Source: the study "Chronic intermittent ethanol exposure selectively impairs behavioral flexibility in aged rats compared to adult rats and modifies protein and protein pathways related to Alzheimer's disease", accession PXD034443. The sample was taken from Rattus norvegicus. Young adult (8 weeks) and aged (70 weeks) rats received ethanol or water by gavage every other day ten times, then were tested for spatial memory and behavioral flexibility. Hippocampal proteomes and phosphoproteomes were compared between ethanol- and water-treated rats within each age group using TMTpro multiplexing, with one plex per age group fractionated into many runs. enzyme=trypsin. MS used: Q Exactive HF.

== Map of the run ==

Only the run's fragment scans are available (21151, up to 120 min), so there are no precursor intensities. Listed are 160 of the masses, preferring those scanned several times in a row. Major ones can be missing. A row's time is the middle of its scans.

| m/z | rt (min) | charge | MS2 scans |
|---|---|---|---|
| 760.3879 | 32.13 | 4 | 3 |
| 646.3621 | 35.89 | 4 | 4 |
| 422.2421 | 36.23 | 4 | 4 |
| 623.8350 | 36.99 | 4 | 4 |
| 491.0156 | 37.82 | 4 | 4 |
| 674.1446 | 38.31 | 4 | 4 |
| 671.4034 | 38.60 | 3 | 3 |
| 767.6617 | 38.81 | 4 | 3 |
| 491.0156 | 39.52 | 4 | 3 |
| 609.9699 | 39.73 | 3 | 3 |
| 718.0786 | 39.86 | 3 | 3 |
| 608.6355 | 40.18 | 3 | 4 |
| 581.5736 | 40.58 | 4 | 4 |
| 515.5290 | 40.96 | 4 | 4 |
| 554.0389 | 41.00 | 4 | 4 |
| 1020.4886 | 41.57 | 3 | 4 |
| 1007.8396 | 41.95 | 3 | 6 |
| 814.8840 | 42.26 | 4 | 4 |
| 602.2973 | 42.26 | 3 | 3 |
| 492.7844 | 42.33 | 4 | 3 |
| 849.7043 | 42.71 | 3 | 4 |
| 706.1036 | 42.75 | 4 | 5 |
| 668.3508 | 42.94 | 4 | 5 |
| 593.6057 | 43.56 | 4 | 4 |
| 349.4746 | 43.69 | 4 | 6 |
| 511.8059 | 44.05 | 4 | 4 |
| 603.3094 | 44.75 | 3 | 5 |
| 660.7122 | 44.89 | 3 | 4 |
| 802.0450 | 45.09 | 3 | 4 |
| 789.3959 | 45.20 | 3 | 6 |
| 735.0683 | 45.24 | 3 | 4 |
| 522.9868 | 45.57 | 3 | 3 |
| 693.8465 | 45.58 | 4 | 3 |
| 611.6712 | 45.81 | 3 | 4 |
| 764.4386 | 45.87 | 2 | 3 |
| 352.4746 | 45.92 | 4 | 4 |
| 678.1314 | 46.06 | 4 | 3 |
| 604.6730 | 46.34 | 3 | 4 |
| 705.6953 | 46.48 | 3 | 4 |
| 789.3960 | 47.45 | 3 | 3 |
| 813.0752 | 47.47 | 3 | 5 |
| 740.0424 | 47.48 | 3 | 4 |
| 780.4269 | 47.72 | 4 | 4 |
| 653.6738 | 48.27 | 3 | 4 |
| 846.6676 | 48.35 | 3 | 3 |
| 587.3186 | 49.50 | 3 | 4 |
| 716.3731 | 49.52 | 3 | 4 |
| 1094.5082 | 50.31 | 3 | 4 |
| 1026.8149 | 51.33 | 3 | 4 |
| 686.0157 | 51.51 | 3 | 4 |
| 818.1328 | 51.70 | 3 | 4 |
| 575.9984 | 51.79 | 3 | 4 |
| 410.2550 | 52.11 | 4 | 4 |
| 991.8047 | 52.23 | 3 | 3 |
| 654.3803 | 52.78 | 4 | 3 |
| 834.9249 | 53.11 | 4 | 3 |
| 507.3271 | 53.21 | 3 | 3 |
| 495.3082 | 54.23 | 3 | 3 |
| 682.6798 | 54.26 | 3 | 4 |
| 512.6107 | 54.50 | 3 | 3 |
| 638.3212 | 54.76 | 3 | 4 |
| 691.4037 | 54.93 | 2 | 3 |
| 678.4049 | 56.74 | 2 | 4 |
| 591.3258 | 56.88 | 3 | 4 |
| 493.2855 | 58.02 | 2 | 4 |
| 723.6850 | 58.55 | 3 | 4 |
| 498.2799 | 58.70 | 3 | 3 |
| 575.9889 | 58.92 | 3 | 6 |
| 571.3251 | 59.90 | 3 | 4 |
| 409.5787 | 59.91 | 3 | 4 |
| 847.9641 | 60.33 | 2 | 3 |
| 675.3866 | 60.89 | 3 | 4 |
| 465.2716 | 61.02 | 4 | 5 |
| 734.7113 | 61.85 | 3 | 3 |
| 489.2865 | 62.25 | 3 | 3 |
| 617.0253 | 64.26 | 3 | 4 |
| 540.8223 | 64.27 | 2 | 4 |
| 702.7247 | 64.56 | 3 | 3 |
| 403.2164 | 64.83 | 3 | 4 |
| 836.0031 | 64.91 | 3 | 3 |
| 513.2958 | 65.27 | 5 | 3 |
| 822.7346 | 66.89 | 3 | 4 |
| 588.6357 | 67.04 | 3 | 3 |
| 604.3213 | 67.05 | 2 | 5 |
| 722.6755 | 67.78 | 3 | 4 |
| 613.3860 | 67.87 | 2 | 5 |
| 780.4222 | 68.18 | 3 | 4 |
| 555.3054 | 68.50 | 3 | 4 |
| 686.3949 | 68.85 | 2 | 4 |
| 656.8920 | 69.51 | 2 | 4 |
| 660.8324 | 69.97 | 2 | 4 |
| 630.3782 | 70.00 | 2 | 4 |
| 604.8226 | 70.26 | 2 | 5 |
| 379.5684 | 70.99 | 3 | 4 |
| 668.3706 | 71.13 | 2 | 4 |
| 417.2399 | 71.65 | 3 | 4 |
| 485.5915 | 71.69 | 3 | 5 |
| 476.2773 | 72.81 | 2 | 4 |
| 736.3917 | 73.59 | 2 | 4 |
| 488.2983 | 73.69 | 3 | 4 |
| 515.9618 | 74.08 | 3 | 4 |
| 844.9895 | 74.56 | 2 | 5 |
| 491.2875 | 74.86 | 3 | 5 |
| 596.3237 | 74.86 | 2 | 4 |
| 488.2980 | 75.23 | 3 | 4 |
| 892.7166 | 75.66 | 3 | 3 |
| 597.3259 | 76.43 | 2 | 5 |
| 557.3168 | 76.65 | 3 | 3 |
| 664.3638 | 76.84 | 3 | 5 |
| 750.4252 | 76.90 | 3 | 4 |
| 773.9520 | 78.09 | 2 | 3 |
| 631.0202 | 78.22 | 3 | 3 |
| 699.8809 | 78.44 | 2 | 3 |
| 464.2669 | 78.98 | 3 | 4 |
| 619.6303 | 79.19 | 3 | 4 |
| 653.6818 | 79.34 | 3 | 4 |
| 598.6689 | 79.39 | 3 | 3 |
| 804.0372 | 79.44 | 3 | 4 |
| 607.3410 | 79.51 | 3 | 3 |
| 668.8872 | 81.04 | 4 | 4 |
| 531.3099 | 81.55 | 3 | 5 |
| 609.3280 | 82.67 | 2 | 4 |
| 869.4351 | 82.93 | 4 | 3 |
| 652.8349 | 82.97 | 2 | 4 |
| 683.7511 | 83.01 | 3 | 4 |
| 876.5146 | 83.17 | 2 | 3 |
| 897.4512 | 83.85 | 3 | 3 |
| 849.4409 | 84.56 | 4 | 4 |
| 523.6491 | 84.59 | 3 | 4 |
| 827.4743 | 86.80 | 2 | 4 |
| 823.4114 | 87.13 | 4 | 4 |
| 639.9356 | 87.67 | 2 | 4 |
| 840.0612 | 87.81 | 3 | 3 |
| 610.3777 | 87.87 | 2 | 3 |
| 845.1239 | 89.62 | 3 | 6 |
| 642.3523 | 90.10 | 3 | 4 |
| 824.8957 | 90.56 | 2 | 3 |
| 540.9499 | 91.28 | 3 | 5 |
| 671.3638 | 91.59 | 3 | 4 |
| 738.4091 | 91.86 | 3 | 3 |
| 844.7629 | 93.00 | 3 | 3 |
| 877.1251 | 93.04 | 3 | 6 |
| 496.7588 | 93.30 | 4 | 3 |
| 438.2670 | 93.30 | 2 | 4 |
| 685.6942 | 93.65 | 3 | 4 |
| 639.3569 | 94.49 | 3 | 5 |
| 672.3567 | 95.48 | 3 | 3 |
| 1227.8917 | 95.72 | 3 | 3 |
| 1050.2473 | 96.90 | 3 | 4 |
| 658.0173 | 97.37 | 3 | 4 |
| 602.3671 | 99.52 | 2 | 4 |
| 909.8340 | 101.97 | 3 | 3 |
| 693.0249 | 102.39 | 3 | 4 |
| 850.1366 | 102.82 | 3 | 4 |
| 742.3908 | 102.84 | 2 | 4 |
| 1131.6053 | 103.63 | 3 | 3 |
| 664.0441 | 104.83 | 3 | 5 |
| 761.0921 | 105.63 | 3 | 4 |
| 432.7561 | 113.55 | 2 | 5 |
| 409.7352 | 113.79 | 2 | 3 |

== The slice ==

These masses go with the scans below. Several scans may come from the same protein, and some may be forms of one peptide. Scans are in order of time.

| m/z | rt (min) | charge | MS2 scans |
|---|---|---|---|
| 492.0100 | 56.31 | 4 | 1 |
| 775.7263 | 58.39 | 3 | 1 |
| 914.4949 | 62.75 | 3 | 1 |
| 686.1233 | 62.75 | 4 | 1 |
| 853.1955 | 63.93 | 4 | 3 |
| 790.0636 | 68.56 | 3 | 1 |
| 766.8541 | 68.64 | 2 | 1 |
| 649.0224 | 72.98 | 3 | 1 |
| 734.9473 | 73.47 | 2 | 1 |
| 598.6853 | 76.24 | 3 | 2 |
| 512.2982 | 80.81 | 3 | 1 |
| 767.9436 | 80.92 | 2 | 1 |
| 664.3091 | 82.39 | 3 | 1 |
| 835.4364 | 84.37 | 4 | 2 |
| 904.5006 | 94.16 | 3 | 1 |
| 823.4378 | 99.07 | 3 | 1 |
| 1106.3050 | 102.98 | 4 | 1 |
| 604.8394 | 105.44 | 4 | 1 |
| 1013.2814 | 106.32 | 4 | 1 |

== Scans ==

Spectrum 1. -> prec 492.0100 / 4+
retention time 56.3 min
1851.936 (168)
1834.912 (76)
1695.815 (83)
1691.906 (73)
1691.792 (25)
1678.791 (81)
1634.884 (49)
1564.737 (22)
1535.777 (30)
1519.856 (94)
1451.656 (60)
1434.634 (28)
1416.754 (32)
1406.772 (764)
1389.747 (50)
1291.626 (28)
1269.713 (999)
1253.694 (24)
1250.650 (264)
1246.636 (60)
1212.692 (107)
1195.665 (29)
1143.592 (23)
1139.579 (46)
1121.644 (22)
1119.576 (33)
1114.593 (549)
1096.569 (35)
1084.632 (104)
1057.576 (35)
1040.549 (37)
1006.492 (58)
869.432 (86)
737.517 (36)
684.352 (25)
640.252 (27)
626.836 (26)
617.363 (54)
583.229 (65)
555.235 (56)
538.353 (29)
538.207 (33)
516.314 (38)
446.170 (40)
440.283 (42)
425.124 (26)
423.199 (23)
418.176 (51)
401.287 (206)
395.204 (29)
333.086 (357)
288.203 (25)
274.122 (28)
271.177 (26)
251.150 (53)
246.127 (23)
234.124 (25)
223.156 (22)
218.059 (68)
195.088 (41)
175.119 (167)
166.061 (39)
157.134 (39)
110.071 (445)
First choice: (+304.21)-IC(+57.02)GDIHGQYTDLLR
How sure: 90%
Annotated peaks: 110.07 (Imm-H) | 175.12 (y1) | 271.18 (y2-NH3) | 288.20 (y2) | 401.29 (y3) | 516.31 (y4) | 617.36 (y5) | 1564.74 (b11)

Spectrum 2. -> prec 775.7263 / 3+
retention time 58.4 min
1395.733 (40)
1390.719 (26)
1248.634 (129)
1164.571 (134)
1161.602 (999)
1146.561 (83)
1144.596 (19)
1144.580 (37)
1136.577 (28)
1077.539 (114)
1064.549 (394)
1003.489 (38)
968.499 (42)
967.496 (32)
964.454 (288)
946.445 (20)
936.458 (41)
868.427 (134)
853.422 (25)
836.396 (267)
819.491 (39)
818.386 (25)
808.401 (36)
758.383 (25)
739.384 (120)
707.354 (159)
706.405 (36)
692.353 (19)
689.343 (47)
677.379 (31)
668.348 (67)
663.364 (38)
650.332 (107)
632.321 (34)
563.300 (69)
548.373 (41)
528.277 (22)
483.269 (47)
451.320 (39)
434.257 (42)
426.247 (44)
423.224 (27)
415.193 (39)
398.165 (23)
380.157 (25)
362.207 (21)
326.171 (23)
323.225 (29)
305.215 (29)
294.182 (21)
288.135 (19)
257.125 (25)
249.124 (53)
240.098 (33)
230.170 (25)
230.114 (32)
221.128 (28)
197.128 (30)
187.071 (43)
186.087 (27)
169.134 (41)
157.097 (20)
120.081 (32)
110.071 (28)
First choice: (+304.21)-EESGEQLSPPVEAGQGPPGR
How sure: 99%
Annotated peaks: 169.13 (int. PV-CO) | 186.09 (int. GQ) | 187.07 (int. GE) | 197.13 (int. PV) | 257.13 (int. AGQ) | 294.18 (int. PPV) | 305.22 (tag ion) | 326.17 (int. PVE) | 423.22 (int. PPVE) | 426.25 (y4) | 434.26 (b1) | 483.27 (y5) | 563.30 (b2) | 632.32 (b3-H2O) | 650.33 (b3) | 668.35 (y7) | 689.34 (b4-H2O) | 707.35 (b4) | 739.38 (y8) | 808.40 (a5) | 818.39 (b5-H2O) | 836.40 (b5) | 868.43 (y9) | 936.46 (a6) | 964.45 (b6) | 967.50 (y10) | 1064.55 (y11) | 1077.54 (b7) | 1136.58 (a8) | 1144.58 (y12-NH3) | 1146.56 (b8-H2O) | 1161.60 (y12) | 1164.57 (b8) | 1248.63 (y13)

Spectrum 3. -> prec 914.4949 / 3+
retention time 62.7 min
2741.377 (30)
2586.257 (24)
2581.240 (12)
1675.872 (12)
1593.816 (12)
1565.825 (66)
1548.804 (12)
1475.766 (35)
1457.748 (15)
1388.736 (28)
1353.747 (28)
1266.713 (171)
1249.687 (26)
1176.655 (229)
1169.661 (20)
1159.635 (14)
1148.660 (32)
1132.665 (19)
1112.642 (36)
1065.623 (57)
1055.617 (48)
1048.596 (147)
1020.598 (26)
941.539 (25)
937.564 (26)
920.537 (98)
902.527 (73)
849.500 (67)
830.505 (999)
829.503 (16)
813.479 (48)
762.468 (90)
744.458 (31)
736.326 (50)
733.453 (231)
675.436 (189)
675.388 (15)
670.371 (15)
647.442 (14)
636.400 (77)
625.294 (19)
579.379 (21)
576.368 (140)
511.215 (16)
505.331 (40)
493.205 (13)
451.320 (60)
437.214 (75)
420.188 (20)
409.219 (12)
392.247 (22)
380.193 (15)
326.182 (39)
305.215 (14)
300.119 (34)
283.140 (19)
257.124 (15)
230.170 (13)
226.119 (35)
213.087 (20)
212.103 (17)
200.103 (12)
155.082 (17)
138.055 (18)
First choice: (+304.21)-SLAVSSAQQPDSPGGPQPPGQK(+304.21)
How sure: 99%
Annotated peaks: 155.08 (int. PG) | 200.10 (int. AQ) | 212.10 (int. PGG) | 213.09 (int. PD) | 226.12 (int. QP) | 257.12 (int. QQ) | 283.14 (int. GPQ) | 300.12 (int. PDS) | 305.22 (tag ion) | 380.19 (int. GPQP) | 392.25 (b1) | 437.21 (int. PGGPQ) | 451.32 (y1) | 505.33 (b2) | 511.22 (int. PDSPGG) | 576.37 (b3) | 579.38 (y2) | 636.40 (y3) | 647.44 (a4) | 675.44 (b4) | 733.45 (y4) | 744.46 (b5-H2O) | 762.47 (b5) | 813.48 (y5-NH3) | 830.51 (y5) | 849.50 (b6) | 902.53 (b7-H2O) | 920.54 (b7) | 941.54 (y6-NH3) | 1020.60 (a8) | 1048.60 (b8) | 1055.62 (y7) | 1112.64 (y8) | 1148.66 (a9) | 1159.64 (b9-NH3) | 1169.66 (y9) | 1176.66 (b9) | 1249.69 (y10-NH3) | 1266.71 (y10) | 1353.75 (y11) | 1388.74 (b11) | 1457.75 (b12-H2O) | 1475.77 (b12) | 1548.80 (y13-NH3) | 1565.83 (y13) | 1675.87 (y14-H2O)

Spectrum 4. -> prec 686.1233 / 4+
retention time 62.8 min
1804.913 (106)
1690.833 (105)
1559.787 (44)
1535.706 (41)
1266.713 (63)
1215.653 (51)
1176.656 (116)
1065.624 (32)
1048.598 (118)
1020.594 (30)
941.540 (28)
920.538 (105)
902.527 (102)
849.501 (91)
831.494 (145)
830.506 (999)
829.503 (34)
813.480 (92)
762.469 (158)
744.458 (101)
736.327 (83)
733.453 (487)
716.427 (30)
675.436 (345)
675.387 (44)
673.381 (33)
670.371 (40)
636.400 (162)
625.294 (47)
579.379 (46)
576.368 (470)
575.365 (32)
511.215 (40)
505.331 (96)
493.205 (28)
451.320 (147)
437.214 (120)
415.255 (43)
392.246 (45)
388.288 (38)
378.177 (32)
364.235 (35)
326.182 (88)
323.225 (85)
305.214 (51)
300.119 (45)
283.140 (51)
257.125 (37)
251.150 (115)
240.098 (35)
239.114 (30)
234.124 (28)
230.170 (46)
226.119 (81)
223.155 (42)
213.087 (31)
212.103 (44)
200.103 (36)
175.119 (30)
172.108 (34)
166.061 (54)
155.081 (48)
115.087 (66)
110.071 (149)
Same neutral mass as scan 3, in a different charge state and at about the same time. The peaks in common include scan 3's b8, b9, y1, y2, y3, y4, y5 and y10.
First choice: (+304.21)-SLAVSSAQQPDSPGGPQPPGQK(+304.21)
How sure: 99%
Annotated peaks: 155.08 (int. PG) | 172.11 (int. AQ-CO) | 200.10 (int. AQ) | 212.10 (int. PGG) | 213.09 (int. PD) | 226.12 (int. QP) | 257.13 (int. QQ) | 283.14 (int. GPQ) | 300.12 (int. PDS) | 305.21 (tag ion) | 392.25 (b1) | 437.21 (int. PGGPQ) | 451.32 (y1) | 505.33 (b2) | 511.22 (int. PDSPGG) | 576.37 (b3) | 579.38 (y2) | 636.40 (y3) | 675.44 (b4) | 716.43 (y4-NH3) | 733.45 (y4) | 744.46 (b5-H2O) | 762.47 (b5) | 813.48 (y5-NH3) | 830.51 (y5) | 831.49 (b6-H2O) | 849.50 (b6) | 902.53 (b7-H2O) | 920.54 (b7) | 941.54 (y6-NH3) | 1048.60 (b8) | 1176.66 (b9) | 1266.71 (y10) | 1804.91 (y15-NH3)

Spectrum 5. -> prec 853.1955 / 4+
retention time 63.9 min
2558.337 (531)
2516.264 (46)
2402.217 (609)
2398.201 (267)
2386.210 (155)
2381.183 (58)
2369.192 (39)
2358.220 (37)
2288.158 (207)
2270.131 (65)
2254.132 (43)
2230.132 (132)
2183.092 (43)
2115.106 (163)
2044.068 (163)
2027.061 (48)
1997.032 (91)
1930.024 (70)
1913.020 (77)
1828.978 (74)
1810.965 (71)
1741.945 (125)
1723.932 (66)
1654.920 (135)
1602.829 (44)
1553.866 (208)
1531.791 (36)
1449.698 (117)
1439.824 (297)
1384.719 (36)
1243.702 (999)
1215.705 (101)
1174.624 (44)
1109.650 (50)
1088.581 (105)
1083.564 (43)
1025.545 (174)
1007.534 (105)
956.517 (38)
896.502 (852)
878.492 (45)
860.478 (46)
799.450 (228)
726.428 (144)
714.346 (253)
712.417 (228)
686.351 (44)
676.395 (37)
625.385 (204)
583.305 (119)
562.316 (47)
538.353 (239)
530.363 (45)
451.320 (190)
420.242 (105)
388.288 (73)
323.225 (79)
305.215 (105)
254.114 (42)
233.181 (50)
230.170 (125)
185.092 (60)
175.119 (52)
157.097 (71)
First choice: (+304.21)-DYMPK(+304.21)PVNTSSTNANGVEPSSSSK(+304.21)
How sure: 99%
Annotated peaks: 157.10 (int. GV) | 185.09 (int. PS) | 305.22 (tag ion) | 420.24 (b1) | 451.32 (y1) | 530.36 (int. PK(+304.21)) | 538.35 (y2) | 583.31 (b2) | 625.39 (y3) | 686.35 (a3) | 712.42 (y4) | 714.35 (b3) | 799.45 (y5) | 878.49 (y6-H2O) | 896.50 (y6) | 956.52 (b12-H2O++) | 1007.53 (y7-H2O) | 1025.55 (y7) | 1215.71 (a5) | 1243.70 (b5) | 1439.82 (b7) | 1553.87 (b8) | 1654.92 (b9) | 1723.93 (b10-H2O) | 1741.95 (b10) | 1810.97 (b11-H2O) | 1828.98 (b11) | 1930.02 (b12) | 2044.07 (b13) | 2115.11 (b14)

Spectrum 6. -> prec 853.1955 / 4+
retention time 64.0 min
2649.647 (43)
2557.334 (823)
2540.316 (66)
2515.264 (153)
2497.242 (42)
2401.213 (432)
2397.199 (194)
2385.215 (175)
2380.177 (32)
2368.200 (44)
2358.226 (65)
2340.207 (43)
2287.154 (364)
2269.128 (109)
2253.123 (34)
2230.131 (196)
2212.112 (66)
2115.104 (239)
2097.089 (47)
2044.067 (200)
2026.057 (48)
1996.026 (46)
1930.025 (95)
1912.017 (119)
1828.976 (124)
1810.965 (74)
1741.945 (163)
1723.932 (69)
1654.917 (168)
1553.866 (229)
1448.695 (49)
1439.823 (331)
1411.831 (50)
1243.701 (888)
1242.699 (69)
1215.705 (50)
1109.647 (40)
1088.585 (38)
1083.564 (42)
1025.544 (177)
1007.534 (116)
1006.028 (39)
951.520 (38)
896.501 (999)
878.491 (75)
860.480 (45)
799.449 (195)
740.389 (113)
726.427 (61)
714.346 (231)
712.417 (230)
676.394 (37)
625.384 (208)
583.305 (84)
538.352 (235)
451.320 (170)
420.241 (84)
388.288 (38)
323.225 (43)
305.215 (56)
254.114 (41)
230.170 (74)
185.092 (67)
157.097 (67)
The same precursor as scan 5 and at about the same time. The peaks in common include that scan's b14, y1, y2, y3, y4, y5, y6 and y7.
First choice: (+304.21)-DYMPK(+304.21)PVNTSSTNANGVEPSSSSK(+304.21)
How sure: 99%
Annotated peaks: 157.10 (int. GV) | 185.09 (int. PS) | 305.22 (tag ion) | 420.24 (b1) | 451.32 (y1) | 538.35 (y2) | 583.31 (b2) | 625.38 (y3) | 712.42 (y4) | 714.35 (b3) | 799.45 (y5) | 878.49 (y6-H2O) | 896.50 (y6) | 1007.53 (y7-H2O) | 1025.54 (y7) | 1215.71 (a5) | 1243.70 (b5) | 1411.83 (a7) | 1439.82 (b7) | 1553.87 (b8) | 1654.92 (b9) | 1723.93 (b10-H2O) | 1741.95 (b10) | 1810.97 (b11-H2O) | 1828.98 (b11) | 1912.02 (b12-H2O) | 1930.03 (b12) | 2026.06 (b13-H2O) | 2044.07 (b13) | 2097.09 (b14-H2O) | 2115.10 (b14) | 2212.11 (b15-NH3) | 2269.13 (b16-NH3) | 2368.20 (b17-NH3) | 2497.24 (b18-NH3)

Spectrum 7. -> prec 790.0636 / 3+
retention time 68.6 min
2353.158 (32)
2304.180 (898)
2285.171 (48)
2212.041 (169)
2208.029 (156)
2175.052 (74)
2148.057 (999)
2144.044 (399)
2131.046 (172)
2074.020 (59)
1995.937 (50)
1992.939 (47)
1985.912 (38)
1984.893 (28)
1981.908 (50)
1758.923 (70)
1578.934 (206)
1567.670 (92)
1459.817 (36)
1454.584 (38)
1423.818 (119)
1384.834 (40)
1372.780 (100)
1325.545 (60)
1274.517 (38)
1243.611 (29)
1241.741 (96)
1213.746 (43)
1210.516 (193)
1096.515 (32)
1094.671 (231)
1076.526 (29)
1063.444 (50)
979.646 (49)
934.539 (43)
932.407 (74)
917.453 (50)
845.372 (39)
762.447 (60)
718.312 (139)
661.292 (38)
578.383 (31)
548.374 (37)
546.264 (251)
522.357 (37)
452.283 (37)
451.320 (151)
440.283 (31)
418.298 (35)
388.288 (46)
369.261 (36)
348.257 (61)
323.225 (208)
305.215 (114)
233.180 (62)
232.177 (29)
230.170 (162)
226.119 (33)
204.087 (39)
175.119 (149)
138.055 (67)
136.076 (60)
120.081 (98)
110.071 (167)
First choice: (+304.21)-K(+304.21)LEDFMSTM(+15.99)DANGER
How sure: 98%
Annotated peaks: 120.08 (Imm-F) | 175.12 (y1) | 305.22 (tag ion) | 369.26 (b1++) | 546.26 (y5) | 661.29 (y6) | 845.37 (y8-CH4SO) | 932.41 (y9-CH4SO) | 979.65 (b3) | 1063.44 (y10-CH4SO) | 1094.67 (b4) | 1210.52 (y11-CH4SO) | 1213.75 (a5) | 1241.74 (b5) | 1274.52 (y11) | 1325.55 (y12-CH4SO) | 1372.78 (b6) | 1454.58 (y13-CH4SO) | 1459.82 (b7) | 1567.67 (y14-CH4SO) | 1758.92 (b10-CH4SO)

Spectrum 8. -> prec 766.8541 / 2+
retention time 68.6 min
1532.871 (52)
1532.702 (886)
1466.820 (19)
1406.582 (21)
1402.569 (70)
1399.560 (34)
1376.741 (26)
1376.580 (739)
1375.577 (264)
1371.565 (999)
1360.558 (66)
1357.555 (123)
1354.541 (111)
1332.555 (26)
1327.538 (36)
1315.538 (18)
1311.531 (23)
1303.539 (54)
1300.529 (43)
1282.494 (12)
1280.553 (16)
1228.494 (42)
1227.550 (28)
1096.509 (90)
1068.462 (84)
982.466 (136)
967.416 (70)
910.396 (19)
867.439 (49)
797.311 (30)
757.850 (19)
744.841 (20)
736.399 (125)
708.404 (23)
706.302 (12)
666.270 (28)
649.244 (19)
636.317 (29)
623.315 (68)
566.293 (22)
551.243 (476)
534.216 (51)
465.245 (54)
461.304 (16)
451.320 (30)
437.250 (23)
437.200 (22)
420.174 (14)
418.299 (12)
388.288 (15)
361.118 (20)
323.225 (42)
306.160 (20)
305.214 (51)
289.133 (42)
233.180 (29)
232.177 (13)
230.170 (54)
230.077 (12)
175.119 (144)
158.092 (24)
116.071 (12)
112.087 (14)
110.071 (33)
First choice: (+304.21)-C(+57.02)TGLMDNMMR
How sure: 99%
Annotated peaks: 112.09 (Imm-R-NH3) | 158.09 (y1-NH3) | 175.12 (y1) | 289.13 (y2-NH3) | 305.21 (tag ion) | 306.16 (y2) | 361.12 (int. MDN) | 420.17 (y3-NH3) | 437.20 (y3) | 437.25 (a1) | 465.25 (b1) | 534.22 (y4-NH3) | 551.24 (y4) | 566.29 (b2) | 623.32 (b3) | 649.24 (y5-NH3) | 666.27 (y5) | 708.40 (a4) | 736.40 (b4) | 757.85 (parent-H2O++) | 797.31 (y6) | 867.44 (b5) | 910.40 (y7) | 967.42 (y8) | 982.47 (b6) | 1068.46 (y9) | 1096.51 (b7) | 1227.55 (b8) | 1532.70 (parent)

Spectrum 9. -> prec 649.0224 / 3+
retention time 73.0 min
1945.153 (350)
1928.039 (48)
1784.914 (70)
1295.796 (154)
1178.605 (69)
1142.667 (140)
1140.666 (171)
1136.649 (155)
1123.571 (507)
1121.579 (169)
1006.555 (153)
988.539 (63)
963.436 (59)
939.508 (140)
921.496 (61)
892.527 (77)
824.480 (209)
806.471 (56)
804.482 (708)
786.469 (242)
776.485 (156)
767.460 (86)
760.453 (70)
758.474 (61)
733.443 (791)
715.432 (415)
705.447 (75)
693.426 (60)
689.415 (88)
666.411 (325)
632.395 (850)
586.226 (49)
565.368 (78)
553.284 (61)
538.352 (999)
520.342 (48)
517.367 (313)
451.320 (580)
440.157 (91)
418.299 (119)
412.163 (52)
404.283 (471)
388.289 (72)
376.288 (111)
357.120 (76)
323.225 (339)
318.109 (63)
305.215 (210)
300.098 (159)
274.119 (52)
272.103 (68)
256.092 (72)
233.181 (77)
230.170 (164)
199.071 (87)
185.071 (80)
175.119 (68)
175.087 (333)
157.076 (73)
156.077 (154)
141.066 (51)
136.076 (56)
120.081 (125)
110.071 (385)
First choice: (+304.21)-VLDTAW(+15.99)DGTQSK(+304.21)
How sure: 90%
Annotated peaks: 274.12 (int. AW(+15.99)) | 305.22 (tag ion) | 318.11 (int. W(+15.99)D) | 376.29 (a1) | 404.28 (b1) | 451.32 (y1) | 517.37 (b2) | 520.34 (y2-H2O) | 538.35 (y2) | 632.40 (b3) | 666.41 (y3) | 705.45 (a4) | 715.43 (b4-H2O) | 733.44 (b4) | 767.46 (y4) | 776.49 (a5) | 786.47 (b5-H2O) | 804.48 (b5) | 806.47 (y5-H2O) | 824.48 (y5) | 921.50 (y6-H2O) | 939.51 (y6) | 988.54 (b6-H2O) | 1006.56 (b6) | 1121.58 (b7) | 1123.57 (y7-H2O) | 1178.61 (b8)

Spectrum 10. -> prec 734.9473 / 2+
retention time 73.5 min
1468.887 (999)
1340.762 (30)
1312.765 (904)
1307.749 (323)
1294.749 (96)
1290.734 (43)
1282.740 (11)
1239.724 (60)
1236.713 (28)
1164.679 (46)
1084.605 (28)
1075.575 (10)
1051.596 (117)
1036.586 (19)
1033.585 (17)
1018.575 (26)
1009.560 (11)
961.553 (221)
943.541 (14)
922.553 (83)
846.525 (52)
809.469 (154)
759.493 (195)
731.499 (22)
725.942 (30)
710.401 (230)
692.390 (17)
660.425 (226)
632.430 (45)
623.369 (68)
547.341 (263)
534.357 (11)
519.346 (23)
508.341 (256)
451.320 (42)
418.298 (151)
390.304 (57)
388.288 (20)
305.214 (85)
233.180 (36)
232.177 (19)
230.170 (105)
First choice: (+304.21)-LEIVSDGK(+304.21)
How sure: 99%
Annotated peaks: 305.21 (tag ion) | 390.30 (a1) | 418.30 (b1) | 451.32 (y1) | 508.34 (y2) | 519.35 (a2) | 547.34 (b2) | 623.37 (y3) | 632.43 (a3) | 660.43 (b3) | 692.39 (y4-H2O) | 710.40 (y4) | 725.94 (parent-H2O++) | 731.50 (a4) | 759.49 (b4) | 809.47 (y5) | 846.53 (b5) | 922.55 (y6) | 943.54 (b6-H2O) | 961.55 (b6) | 1018.58 (b7) | 1033.59 (y7-H2O) | 1051.60 (y7) | 1468.89 (parent)

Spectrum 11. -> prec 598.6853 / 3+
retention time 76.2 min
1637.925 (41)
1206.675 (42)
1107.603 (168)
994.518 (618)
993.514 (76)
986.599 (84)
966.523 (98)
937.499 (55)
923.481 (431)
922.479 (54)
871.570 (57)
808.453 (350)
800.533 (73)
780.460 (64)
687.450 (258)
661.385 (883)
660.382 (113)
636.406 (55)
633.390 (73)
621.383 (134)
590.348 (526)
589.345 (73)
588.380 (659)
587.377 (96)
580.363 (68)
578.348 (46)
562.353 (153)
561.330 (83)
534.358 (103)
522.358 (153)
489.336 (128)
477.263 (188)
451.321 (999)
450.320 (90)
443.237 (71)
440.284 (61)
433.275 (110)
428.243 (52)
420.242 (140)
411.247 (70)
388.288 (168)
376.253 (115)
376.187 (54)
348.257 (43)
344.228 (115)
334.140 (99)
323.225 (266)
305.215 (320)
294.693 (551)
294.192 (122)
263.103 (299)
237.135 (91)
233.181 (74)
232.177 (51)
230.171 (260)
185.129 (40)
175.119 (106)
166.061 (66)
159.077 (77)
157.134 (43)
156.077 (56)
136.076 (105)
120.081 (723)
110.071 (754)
First choice: (+304.21)-DGLAFN(+0.98)AIVHK(+304.21)
How sure: 99%
Annotated peaks: 110.07 (Imm-H) | 120.08 (Imm-F) | 157.13 (int. LA-CO) | 185.13 (int. LA) | 237.14 (int. VH) | 263.10 (int. FN(+0.98)) | 294.69 (y2++) | 305.22 (tag ion) | 334.14 (int. AFN(+0.98)) | 344.23 (y3++) | 420.24 (b1) | 451.32 (y1) | 477.26 (b2) | 562.35 (a3) | 588.38 (y2) | 590.35 (b3) | 633.39 (a4) | 661.39 (b4) | 687.45 (y3) | 780.46 (a5) | 800.53 (y4) | 808.45 (b5) | 871.57 (y5) | 923.48 (b6) | 966.52 (a7) | 986.60 (y6) | 994.52 (b7) | 1107.60 (b8) | 1206.68 (b9)

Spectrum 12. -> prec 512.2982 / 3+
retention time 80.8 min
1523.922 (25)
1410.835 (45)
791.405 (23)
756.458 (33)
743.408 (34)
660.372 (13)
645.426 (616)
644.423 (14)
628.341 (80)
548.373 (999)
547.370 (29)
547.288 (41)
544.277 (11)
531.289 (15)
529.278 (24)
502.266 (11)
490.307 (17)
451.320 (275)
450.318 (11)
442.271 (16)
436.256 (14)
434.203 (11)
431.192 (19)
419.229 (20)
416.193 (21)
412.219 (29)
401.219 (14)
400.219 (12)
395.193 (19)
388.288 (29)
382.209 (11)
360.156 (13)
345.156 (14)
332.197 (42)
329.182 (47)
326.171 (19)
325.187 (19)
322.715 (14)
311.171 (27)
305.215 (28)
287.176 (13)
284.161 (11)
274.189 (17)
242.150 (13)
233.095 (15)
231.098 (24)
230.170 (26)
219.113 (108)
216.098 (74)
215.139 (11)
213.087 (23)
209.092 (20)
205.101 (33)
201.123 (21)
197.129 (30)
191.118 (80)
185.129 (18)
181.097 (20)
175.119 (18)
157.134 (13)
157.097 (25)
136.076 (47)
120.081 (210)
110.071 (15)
First choice: FALSQLTEPPK(+304.21)
How sure: 99%
Annotated peaks: 120.08 (Imm-F) | 157.13 (int. AL-CO) | 185.13 (int. AL) | 191.12 (a2) | 197.13 (int. LT-H2O) | 201.12 (int. LS) | 213.09 (int. TE-H2O) | 215.14 (int. LT) | 216.10 (int. SQ) | 219.11 (b2) | 231.10 (int. TE) | 242.15 (int. QL) | 305.22 (tag ion) | 311.17 (int. LSQ-H2O) | 329.18 (int. LSQ) | 332.20 (b3) | 400.22 (int. ALSQ) | 401.22 (b4-H2O) | 419.23 (b4) | 451.32 (y1) | 529.28 (b5-H2O) | 547.29 (b5) | 548.37 (y2) | 645.43 (y3) | 660.37 (b6) | 743.41 (b7-H2O) | 756.46 (y4-H2O)

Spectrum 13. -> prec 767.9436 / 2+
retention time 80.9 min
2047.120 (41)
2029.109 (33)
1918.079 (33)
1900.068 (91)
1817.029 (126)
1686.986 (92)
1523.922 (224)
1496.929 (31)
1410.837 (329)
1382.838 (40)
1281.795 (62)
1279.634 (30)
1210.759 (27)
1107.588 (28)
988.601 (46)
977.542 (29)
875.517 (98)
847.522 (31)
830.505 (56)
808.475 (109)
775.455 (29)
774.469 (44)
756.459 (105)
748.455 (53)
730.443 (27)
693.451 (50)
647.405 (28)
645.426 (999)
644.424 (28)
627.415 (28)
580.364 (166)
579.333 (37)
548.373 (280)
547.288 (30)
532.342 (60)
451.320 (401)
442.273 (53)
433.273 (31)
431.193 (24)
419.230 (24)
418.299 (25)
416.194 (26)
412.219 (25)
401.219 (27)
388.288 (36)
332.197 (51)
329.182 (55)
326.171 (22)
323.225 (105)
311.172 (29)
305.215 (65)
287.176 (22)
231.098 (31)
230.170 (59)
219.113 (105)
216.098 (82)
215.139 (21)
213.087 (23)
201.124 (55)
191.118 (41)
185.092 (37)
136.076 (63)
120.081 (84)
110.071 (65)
Same neutral mass as scan 12, at another charge and at about the same time. Recurring here: scan 12's b2, b3, b4, b5, y1, y2 and y3.
First choice: FALSQLTEPPK(+304.21)
How sure: 99%
Annotated peaks: 120.08 (Imm-F) | 191.12 (a2) | 201.12 (int. LS) | 213.09 (int. TE-H2O) | 215.14 (int. LT) | 216.10 (int. SQ) | 219.11 (b2) | 231.10 (int. TE) | 305.22 (tag ion) | 311.17 (int. LSQ-H2O) | 329.18 (int. LSQ) | 332.20 (b3) | 401.22 (b4-H2O) | 419.23 (b4) | 451.32 (y1) | 547.29 (b5) | 548.37 (y2) | 627.42 (y3-H2O) | 645.43 (y3) | 756.46 (y4-H2O) | 774.47 (y4) | 875.52 (y5) | 988.60 (y6)

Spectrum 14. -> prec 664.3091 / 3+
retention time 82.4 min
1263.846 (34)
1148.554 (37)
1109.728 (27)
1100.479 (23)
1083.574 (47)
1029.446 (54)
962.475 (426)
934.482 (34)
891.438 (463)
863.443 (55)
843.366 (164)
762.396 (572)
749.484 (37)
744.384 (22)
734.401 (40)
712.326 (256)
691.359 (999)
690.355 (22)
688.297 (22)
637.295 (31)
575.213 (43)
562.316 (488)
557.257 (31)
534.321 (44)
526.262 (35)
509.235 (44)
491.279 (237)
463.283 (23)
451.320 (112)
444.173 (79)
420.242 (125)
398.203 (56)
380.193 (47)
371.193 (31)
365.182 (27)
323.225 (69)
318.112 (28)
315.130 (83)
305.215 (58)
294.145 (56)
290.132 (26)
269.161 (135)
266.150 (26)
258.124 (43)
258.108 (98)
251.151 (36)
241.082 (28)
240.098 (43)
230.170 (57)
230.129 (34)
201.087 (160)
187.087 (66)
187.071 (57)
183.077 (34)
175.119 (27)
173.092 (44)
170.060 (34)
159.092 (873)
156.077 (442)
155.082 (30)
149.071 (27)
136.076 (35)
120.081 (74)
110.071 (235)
First choice: (+304.21)-DAAEAEAWMGEQELH
How sure: 99%
Annotated peaks: 110.07 (Imm-H) | 156.08 (y1) | 159.09 (Imm-W) | 173.09 (int. AE-CO) | 183.08 (int. AE-H2O) | 187.07 (int. GE) | 201.09 (int. AE) | 230.13 (int. AW-CO) | 240.10 (int. EQ-H2O) | 251.15 (y2-H2O) | 258.11 (int. EQ) | 258.12 (int. AW) | 269.16 (y2) | 305.22 (tag ion) | 315.13 (int. GEQ) | 318.11 (int. MGE) | 371.19 (int. QEL) | 380.19 (y3-H2O) | 398.20 (y3) | 420.24 (b1) | 444.17 (int. GEQE) | 463.28 (a2) | 491.28 (b2) | 509.24 (y4-NH3) | 526.26 (y4) | 534.32 (a3) | 562.32 (b3) | 637.30 (y5-H2O) | 691.36 (b4) | 712.33 (y6) | 734.40 (a5) | 744.38 (b5-H2O) | 762.40 (b5) | 843.37 (y7) | 863.44 (a6) | 891.44 (b6) | 934.48 (a7) | 962.48 (b7) | 1029.45 (y8) | 1100.48 (y9) | 1148.55 (b8)

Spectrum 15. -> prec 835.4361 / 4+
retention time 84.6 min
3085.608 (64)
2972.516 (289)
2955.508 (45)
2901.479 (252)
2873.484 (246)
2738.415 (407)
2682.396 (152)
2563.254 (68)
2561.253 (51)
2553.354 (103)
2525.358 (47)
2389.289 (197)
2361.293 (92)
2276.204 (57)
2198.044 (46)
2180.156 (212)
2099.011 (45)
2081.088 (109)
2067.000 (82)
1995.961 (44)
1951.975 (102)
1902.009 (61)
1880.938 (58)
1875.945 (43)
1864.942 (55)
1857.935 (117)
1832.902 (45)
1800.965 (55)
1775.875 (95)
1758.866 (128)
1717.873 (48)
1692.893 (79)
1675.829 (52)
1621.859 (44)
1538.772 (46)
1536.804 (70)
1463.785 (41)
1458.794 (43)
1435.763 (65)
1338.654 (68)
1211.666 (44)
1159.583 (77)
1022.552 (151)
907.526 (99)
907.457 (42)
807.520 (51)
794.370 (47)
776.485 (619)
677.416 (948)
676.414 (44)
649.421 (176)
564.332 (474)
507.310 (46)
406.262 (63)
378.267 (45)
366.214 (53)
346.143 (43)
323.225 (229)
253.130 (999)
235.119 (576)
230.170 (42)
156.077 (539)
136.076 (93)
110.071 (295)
First choice: no confident match

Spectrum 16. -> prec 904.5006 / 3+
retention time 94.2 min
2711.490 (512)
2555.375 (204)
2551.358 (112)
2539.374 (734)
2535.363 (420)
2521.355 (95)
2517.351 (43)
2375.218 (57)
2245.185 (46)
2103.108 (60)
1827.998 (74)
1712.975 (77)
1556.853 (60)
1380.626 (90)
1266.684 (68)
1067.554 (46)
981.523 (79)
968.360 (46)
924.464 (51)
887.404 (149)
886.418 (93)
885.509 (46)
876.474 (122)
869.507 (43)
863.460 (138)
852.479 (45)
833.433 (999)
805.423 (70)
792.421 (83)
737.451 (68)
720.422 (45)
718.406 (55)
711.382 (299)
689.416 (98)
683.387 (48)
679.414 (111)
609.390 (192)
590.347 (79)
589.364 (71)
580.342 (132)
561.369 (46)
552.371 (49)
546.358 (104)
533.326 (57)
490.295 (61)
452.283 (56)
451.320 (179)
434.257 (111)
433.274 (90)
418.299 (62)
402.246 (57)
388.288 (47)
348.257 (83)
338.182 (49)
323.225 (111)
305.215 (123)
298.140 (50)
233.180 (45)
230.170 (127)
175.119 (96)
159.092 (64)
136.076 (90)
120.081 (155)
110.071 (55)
First choice: (+304.21)-FISDTNEVDIPPNTRVGTK(+304.21)
How sure: 55%
Annotated peaks: 120.08 (Imm-F) | 305.22 (tag ion) | 451.32 (y1) | 452.28 (b1) | 552.37 (y2) | 580.34 (y8-NH3++) | 609.39 (y3) | 2103.11 (b16) | 2711.49 (parent)

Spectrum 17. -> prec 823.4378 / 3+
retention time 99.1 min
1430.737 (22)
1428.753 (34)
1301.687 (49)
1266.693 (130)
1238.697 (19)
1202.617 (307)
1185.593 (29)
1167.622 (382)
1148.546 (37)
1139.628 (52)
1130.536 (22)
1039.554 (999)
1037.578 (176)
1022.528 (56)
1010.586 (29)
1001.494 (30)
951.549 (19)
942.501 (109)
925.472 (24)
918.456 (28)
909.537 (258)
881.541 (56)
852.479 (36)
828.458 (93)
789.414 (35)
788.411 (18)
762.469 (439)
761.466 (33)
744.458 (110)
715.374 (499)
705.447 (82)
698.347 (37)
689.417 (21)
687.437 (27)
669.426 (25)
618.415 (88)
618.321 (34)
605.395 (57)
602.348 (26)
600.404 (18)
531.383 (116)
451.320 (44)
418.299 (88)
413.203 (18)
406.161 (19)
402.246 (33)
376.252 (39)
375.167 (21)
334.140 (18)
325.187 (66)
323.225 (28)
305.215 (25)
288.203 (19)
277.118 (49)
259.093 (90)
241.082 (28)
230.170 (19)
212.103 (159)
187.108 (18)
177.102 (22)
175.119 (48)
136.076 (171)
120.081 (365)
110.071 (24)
First choice: (+304.21)-LLSSGFEEVYPNLPSEVQR
How sure: 99%
Annotated peaks: 120.08 (Imm-F) | 136.08 (Imm-Y) | 175.12 (y1) | 212.10 (int. PN) | 241.08 (int. EE-H2O) | 259.09 (int. EE) | 277.12 (int. FE) | 305.22 (tag ion) | 325.19 (int. PNL) | 334.14 (int. GFE) | 375.17 (int. YPN) | 402.25 (y3) | 406.16 (int. FEE) | 413.20 (int. PSEV) | 418.30 (b1) | 531.38 (b2) | 600.40 (b3-H2O) | 618.32 (y5) | 618.42 (b3) | 687.44 (b4-H2O) | 698.35 (y6-NH3) | 705.45 (b4) | 715.37 (y6) | 744.46 (b5-H2O) | 762.47 (b5) | 828.46 (y7) | 881.54 (a6) | 909.54 (b6) | 925.47 (y8-NH3) | 942.50 (y8) | 1022.53 (y9-NH3) | 1039.55 (y9) | 1139.63 (a8) | 1167.62 (b8) | 1185.59 (y10-NH3) | 1202.62 (y10) | 1238.70 (a9) | 1266.69 (b9) | 1301.69 (y11) | 1430.74 (y12)

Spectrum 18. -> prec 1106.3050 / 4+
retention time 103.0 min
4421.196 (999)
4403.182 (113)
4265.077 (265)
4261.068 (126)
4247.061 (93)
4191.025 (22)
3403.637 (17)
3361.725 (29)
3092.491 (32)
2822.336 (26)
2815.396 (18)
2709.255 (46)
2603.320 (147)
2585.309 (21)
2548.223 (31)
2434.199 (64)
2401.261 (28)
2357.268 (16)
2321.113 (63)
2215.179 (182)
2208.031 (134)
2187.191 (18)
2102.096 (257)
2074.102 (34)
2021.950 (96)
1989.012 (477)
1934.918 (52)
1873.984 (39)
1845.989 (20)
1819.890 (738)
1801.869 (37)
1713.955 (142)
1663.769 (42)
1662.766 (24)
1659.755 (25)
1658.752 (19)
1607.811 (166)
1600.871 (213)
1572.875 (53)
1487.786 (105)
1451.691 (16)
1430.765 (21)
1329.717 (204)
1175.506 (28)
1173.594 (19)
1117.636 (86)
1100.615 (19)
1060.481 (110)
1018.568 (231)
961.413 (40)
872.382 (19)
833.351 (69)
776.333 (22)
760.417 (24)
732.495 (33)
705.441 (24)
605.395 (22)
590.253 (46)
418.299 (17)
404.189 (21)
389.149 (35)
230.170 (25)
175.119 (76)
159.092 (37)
First choice: (+304.21)-IMRPTDVPDTGLLC(+57.02)DLLWSDPDK(+304.21)DVQGWGENDR
How sure: 99%
Annotated peaks: 159.09 (Imm-W) | 175.12 (y1) | 389.15 (int. LC(+57.02)D) | 404.19 (y3) | 418.30 (b1) | 590.25 (y5) | 705.44 (b3) | 760.42 (int. DPDK(+304.21)) | 776.33 (y6) | 833.35 (y7) | 961.41 (y8) | 1018.57 (b6) | 1060.48 (y9) | 1100.62 (b7-NH3) | 1117.64 (b7) | 1175.51 (y10) | 1329.72 (b9) | 1430.77 (b10) | 1487.79 (b11) | 1572.88 (a12) | 1600.87 (b12) | 1607.81 (y11) | 1713.96 (b13) | 1801.87 (y13-H2O) | 1819.89 (y13) | 1845.99 (a14) | 1873.98 (b14) | 1934.92 (y14) | 1989.01 (b15) | 2021.95 (y15) | 2074.10 (a16) | 2102.10 (b16) | 2187.19 (a17) | 2208.03 (y16) | 2215.18 (b17) | 2321.11 (y17) | 2401.26 (b18) | 2434.20 (y18) | 2585.31 (b20-H2O) | 2603.32 (b20) | 2709.26 (y20) | 2815.40 (b22) | 2822.34 (y21)

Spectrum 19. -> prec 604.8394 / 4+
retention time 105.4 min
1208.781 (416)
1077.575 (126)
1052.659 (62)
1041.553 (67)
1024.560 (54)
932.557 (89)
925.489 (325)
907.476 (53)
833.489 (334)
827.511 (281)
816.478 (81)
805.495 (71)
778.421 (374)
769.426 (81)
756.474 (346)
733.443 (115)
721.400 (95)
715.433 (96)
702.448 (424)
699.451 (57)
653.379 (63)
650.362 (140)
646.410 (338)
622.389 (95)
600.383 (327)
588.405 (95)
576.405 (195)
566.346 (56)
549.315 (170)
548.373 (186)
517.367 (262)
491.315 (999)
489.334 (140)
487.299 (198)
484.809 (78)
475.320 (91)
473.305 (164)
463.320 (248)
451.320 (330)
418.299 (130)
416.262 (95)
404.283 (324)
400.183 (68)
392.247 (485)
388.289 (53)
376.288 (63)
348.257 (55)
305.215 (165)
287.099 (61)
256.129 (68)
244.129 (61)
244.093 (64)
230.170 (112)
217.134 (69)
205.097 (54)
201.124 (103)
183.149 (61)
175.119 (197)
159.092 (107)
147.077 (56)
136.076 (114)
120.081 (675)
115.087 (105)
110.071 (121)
First choice: (+304.21)-VIESTQDLGNDLAGVLALQR
How sure: 99%
Annotated peaks: 175.12 (y1) | 287.10 (int. GND) | 305.22 (tag ion) | 376.29 (a1) | 400.18 (int. DLGN) | 404.28 (b1) | 416.26 (y3) | 487.30 (y4) | 517.37 (b2) | 600.38 (y5) | 646.41 (b3) | 699.45 (y6) | 715.43 (b4-H2O) | 733.44 (b4) | 756.47 (y7) | 816.48 (b5-H2O) | 827.51 (y8) | 1077.58 (b7)

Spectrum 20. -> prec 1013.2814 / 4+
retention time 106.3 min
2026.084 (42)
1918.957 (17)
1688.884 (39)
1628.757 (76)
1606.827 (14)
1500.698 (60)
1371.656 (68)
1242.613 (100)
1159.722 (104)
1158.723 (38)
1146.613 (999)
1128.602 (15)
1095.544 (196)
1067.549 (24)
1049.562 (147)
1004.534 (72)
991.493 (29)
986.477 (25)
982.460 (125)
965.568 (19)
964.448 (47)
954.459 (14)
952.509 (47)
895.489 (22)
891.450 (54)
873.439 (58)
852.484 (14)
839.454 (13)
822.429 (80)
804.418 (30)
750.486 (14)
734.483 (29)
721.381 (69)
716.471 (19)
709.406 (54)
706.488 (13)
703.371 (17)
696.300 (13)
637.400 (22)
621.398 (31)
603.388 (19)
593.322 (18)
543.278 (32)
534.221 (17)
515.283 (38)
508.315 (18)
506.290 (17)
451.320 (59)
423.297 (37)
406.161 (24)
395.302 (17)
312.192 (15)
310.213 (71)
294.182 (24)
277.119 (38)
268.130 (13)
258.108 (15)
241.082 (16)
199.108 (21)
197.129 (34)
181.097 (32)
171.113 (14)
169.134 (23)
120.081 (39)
First choice: (+304.21)-GGSSQTC(+57.02)IFEEQPTLPVLLPTSSGLPPGWEEK(+304.21)
How sure: 99%
Annotated peaks: 120.08 (Imm-F) | 169.13 (int. PV-CO) | 171.11 (int. GL) | 181.10 (int. PT-H2O) | 197.13 (int. PV) | 199.11 (int. PT) | 258.11 (int. EQ) | 277.12 (int. FE) | 294.18 (int. PTL-H2O) | 310.21 (int. LPV) | 312.19 (int. PTL) | 406.16 (int. FEE) | 423.30 (int. LPVL) | 451.32 (y1) | 506.29 (b3) | 508.32 (int. PTLPV) | 534.22 (int. FEEQ) | 543.28 (int. PTSSGL) | 593.32 (b4) | 621.40 (int. PTLPVL) | 696.30 (int. PPGWEE) | 703.37 (b5-H2O) | 709.41 (y3) | 721.38 (b5) | 804.42 (b6-H2O) | 822.43 (b6) | 895.49 (y4) | 952.51 (y5) | 954.46 (a7) | 964.45 (b7-H2O) | 982.46 (b7) | 1049.56 (y6) | 1067.55 (a8) | 1095.54 (b8) | 1128.60 (y7-H2O) | 1146.61 (y7) | 1242.61 (b9) | 1371.66 (b10) | 1500.70 (b11) | 1628.76 (b12) | 1688.88 (y13)

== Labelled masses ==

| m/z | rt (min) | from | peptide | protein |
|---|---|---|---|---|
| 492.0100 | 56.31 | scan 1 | (+304.21)-IC(+57.02)GDIHGQYTDLLR | Ppp1cb |
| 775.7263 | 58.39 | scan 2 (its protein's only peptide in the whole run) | (+304.21)-EESGEQLSPPVEAGQGPPGR | Zbtb16 (rests on one peptide) |
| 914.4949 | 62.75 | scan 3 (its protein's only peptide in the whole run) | (+304.21)-SLAVSSAQQPDSPGGPQPPGQK(+304.21) | Habp4 (rests on one peptide) |
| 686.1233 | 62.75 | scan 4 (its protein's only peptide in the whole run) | (+304.21)-SLAVSSAQQPDSPGGPQPPGQK(+304.21) | Habp4 (rests on one peptide) |
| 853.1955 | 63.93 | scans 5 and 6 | (+304.21)-DYMPK(+304.21)PVNTSSTNANGVEPSSSSK(+304.21) | Sh3gl3 |
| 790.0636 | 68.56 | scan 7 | (+304.21)-K(+304.21)LEDFMSTM(+15.99)DANGER | Sptbn2 |
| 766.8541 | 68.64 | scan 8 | (+304.21)-C(+57.02)TGLMDNMMR | Ndufc2 |
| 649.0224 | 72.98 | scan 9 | (+304.21)-VLDTAW(+15.99)DGTQSK(+304.21) | Sptbn2 |
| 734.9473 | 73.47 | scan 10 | (+304.21)-LEIVSDGK(+304.21) | Gria1 |
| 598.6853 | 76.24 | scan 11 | (+304.21)-DGLAFN(+0.98)AIVHK(+304.21) | Sptbn2 |
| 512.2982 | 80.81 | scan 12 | FALSQLTEPPK(+304.21) | Gria1 |
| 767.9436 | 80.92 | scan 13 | FALSQLTEPPK(+304.21) | Gria1 |
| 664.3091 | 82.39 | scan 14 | (+304.21)-DAAEAEAWMGEQELH | Sptbn2 |
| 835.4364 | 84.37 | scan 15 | unassigned | - |
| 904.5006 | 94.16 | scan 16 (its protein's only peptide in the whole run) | (+304.21)-FISDTNEVDIPPNTRVGTK(+304.21) (uncertain) | Bmpr1b, if the peptide is right (rests on one peptide) |
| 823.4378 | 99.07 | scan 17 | (+304.21)-LLSSGFEEVYPNLPSEVQR | a variant or close relative of Ipo5 |
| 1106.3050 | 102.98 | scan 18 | (+304.21)-IMRPTDVPDTGLLC(+57.02)DLLWSDPDK(+304.21)DVQGWGENDR | Ppp1cb |
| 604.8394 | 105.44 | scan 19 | (+304.21)-VIESTQDLGNDLAGVLALQR | Sptbn2 |
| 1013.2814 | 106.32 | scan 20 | (+304.21)-GGSSQTC(+57.02)IFEEQPTLPVLLPTSSGLPPGWEEK(+304.21) | Nedd4 |

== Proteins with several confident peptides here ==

- Scans 1 and 18: 2 peptides of Serine/threonine-protein phosphatase PP1-beta catalytic subunit (Ppp1cb, P62142). These scans cover residues 60-73 and 188-220 of its 327 residues.
- Scans 7, 9, 11, 14 and 19: 5 peptides of Spectrin beta chain, non-erythrocytic 2 (Sptbn2, Q9QWN8). These scans cover residues 207-217, 980-999, 1213-1227, 1596-1610 and 2118-2129 of its 2388 residues.
- Scans 10, 12 and 13: 2 peptides of Glutamate receptor 1 (Gria1, P19490). These scans cover residues 44-54 and 456-463 of its 907 residues.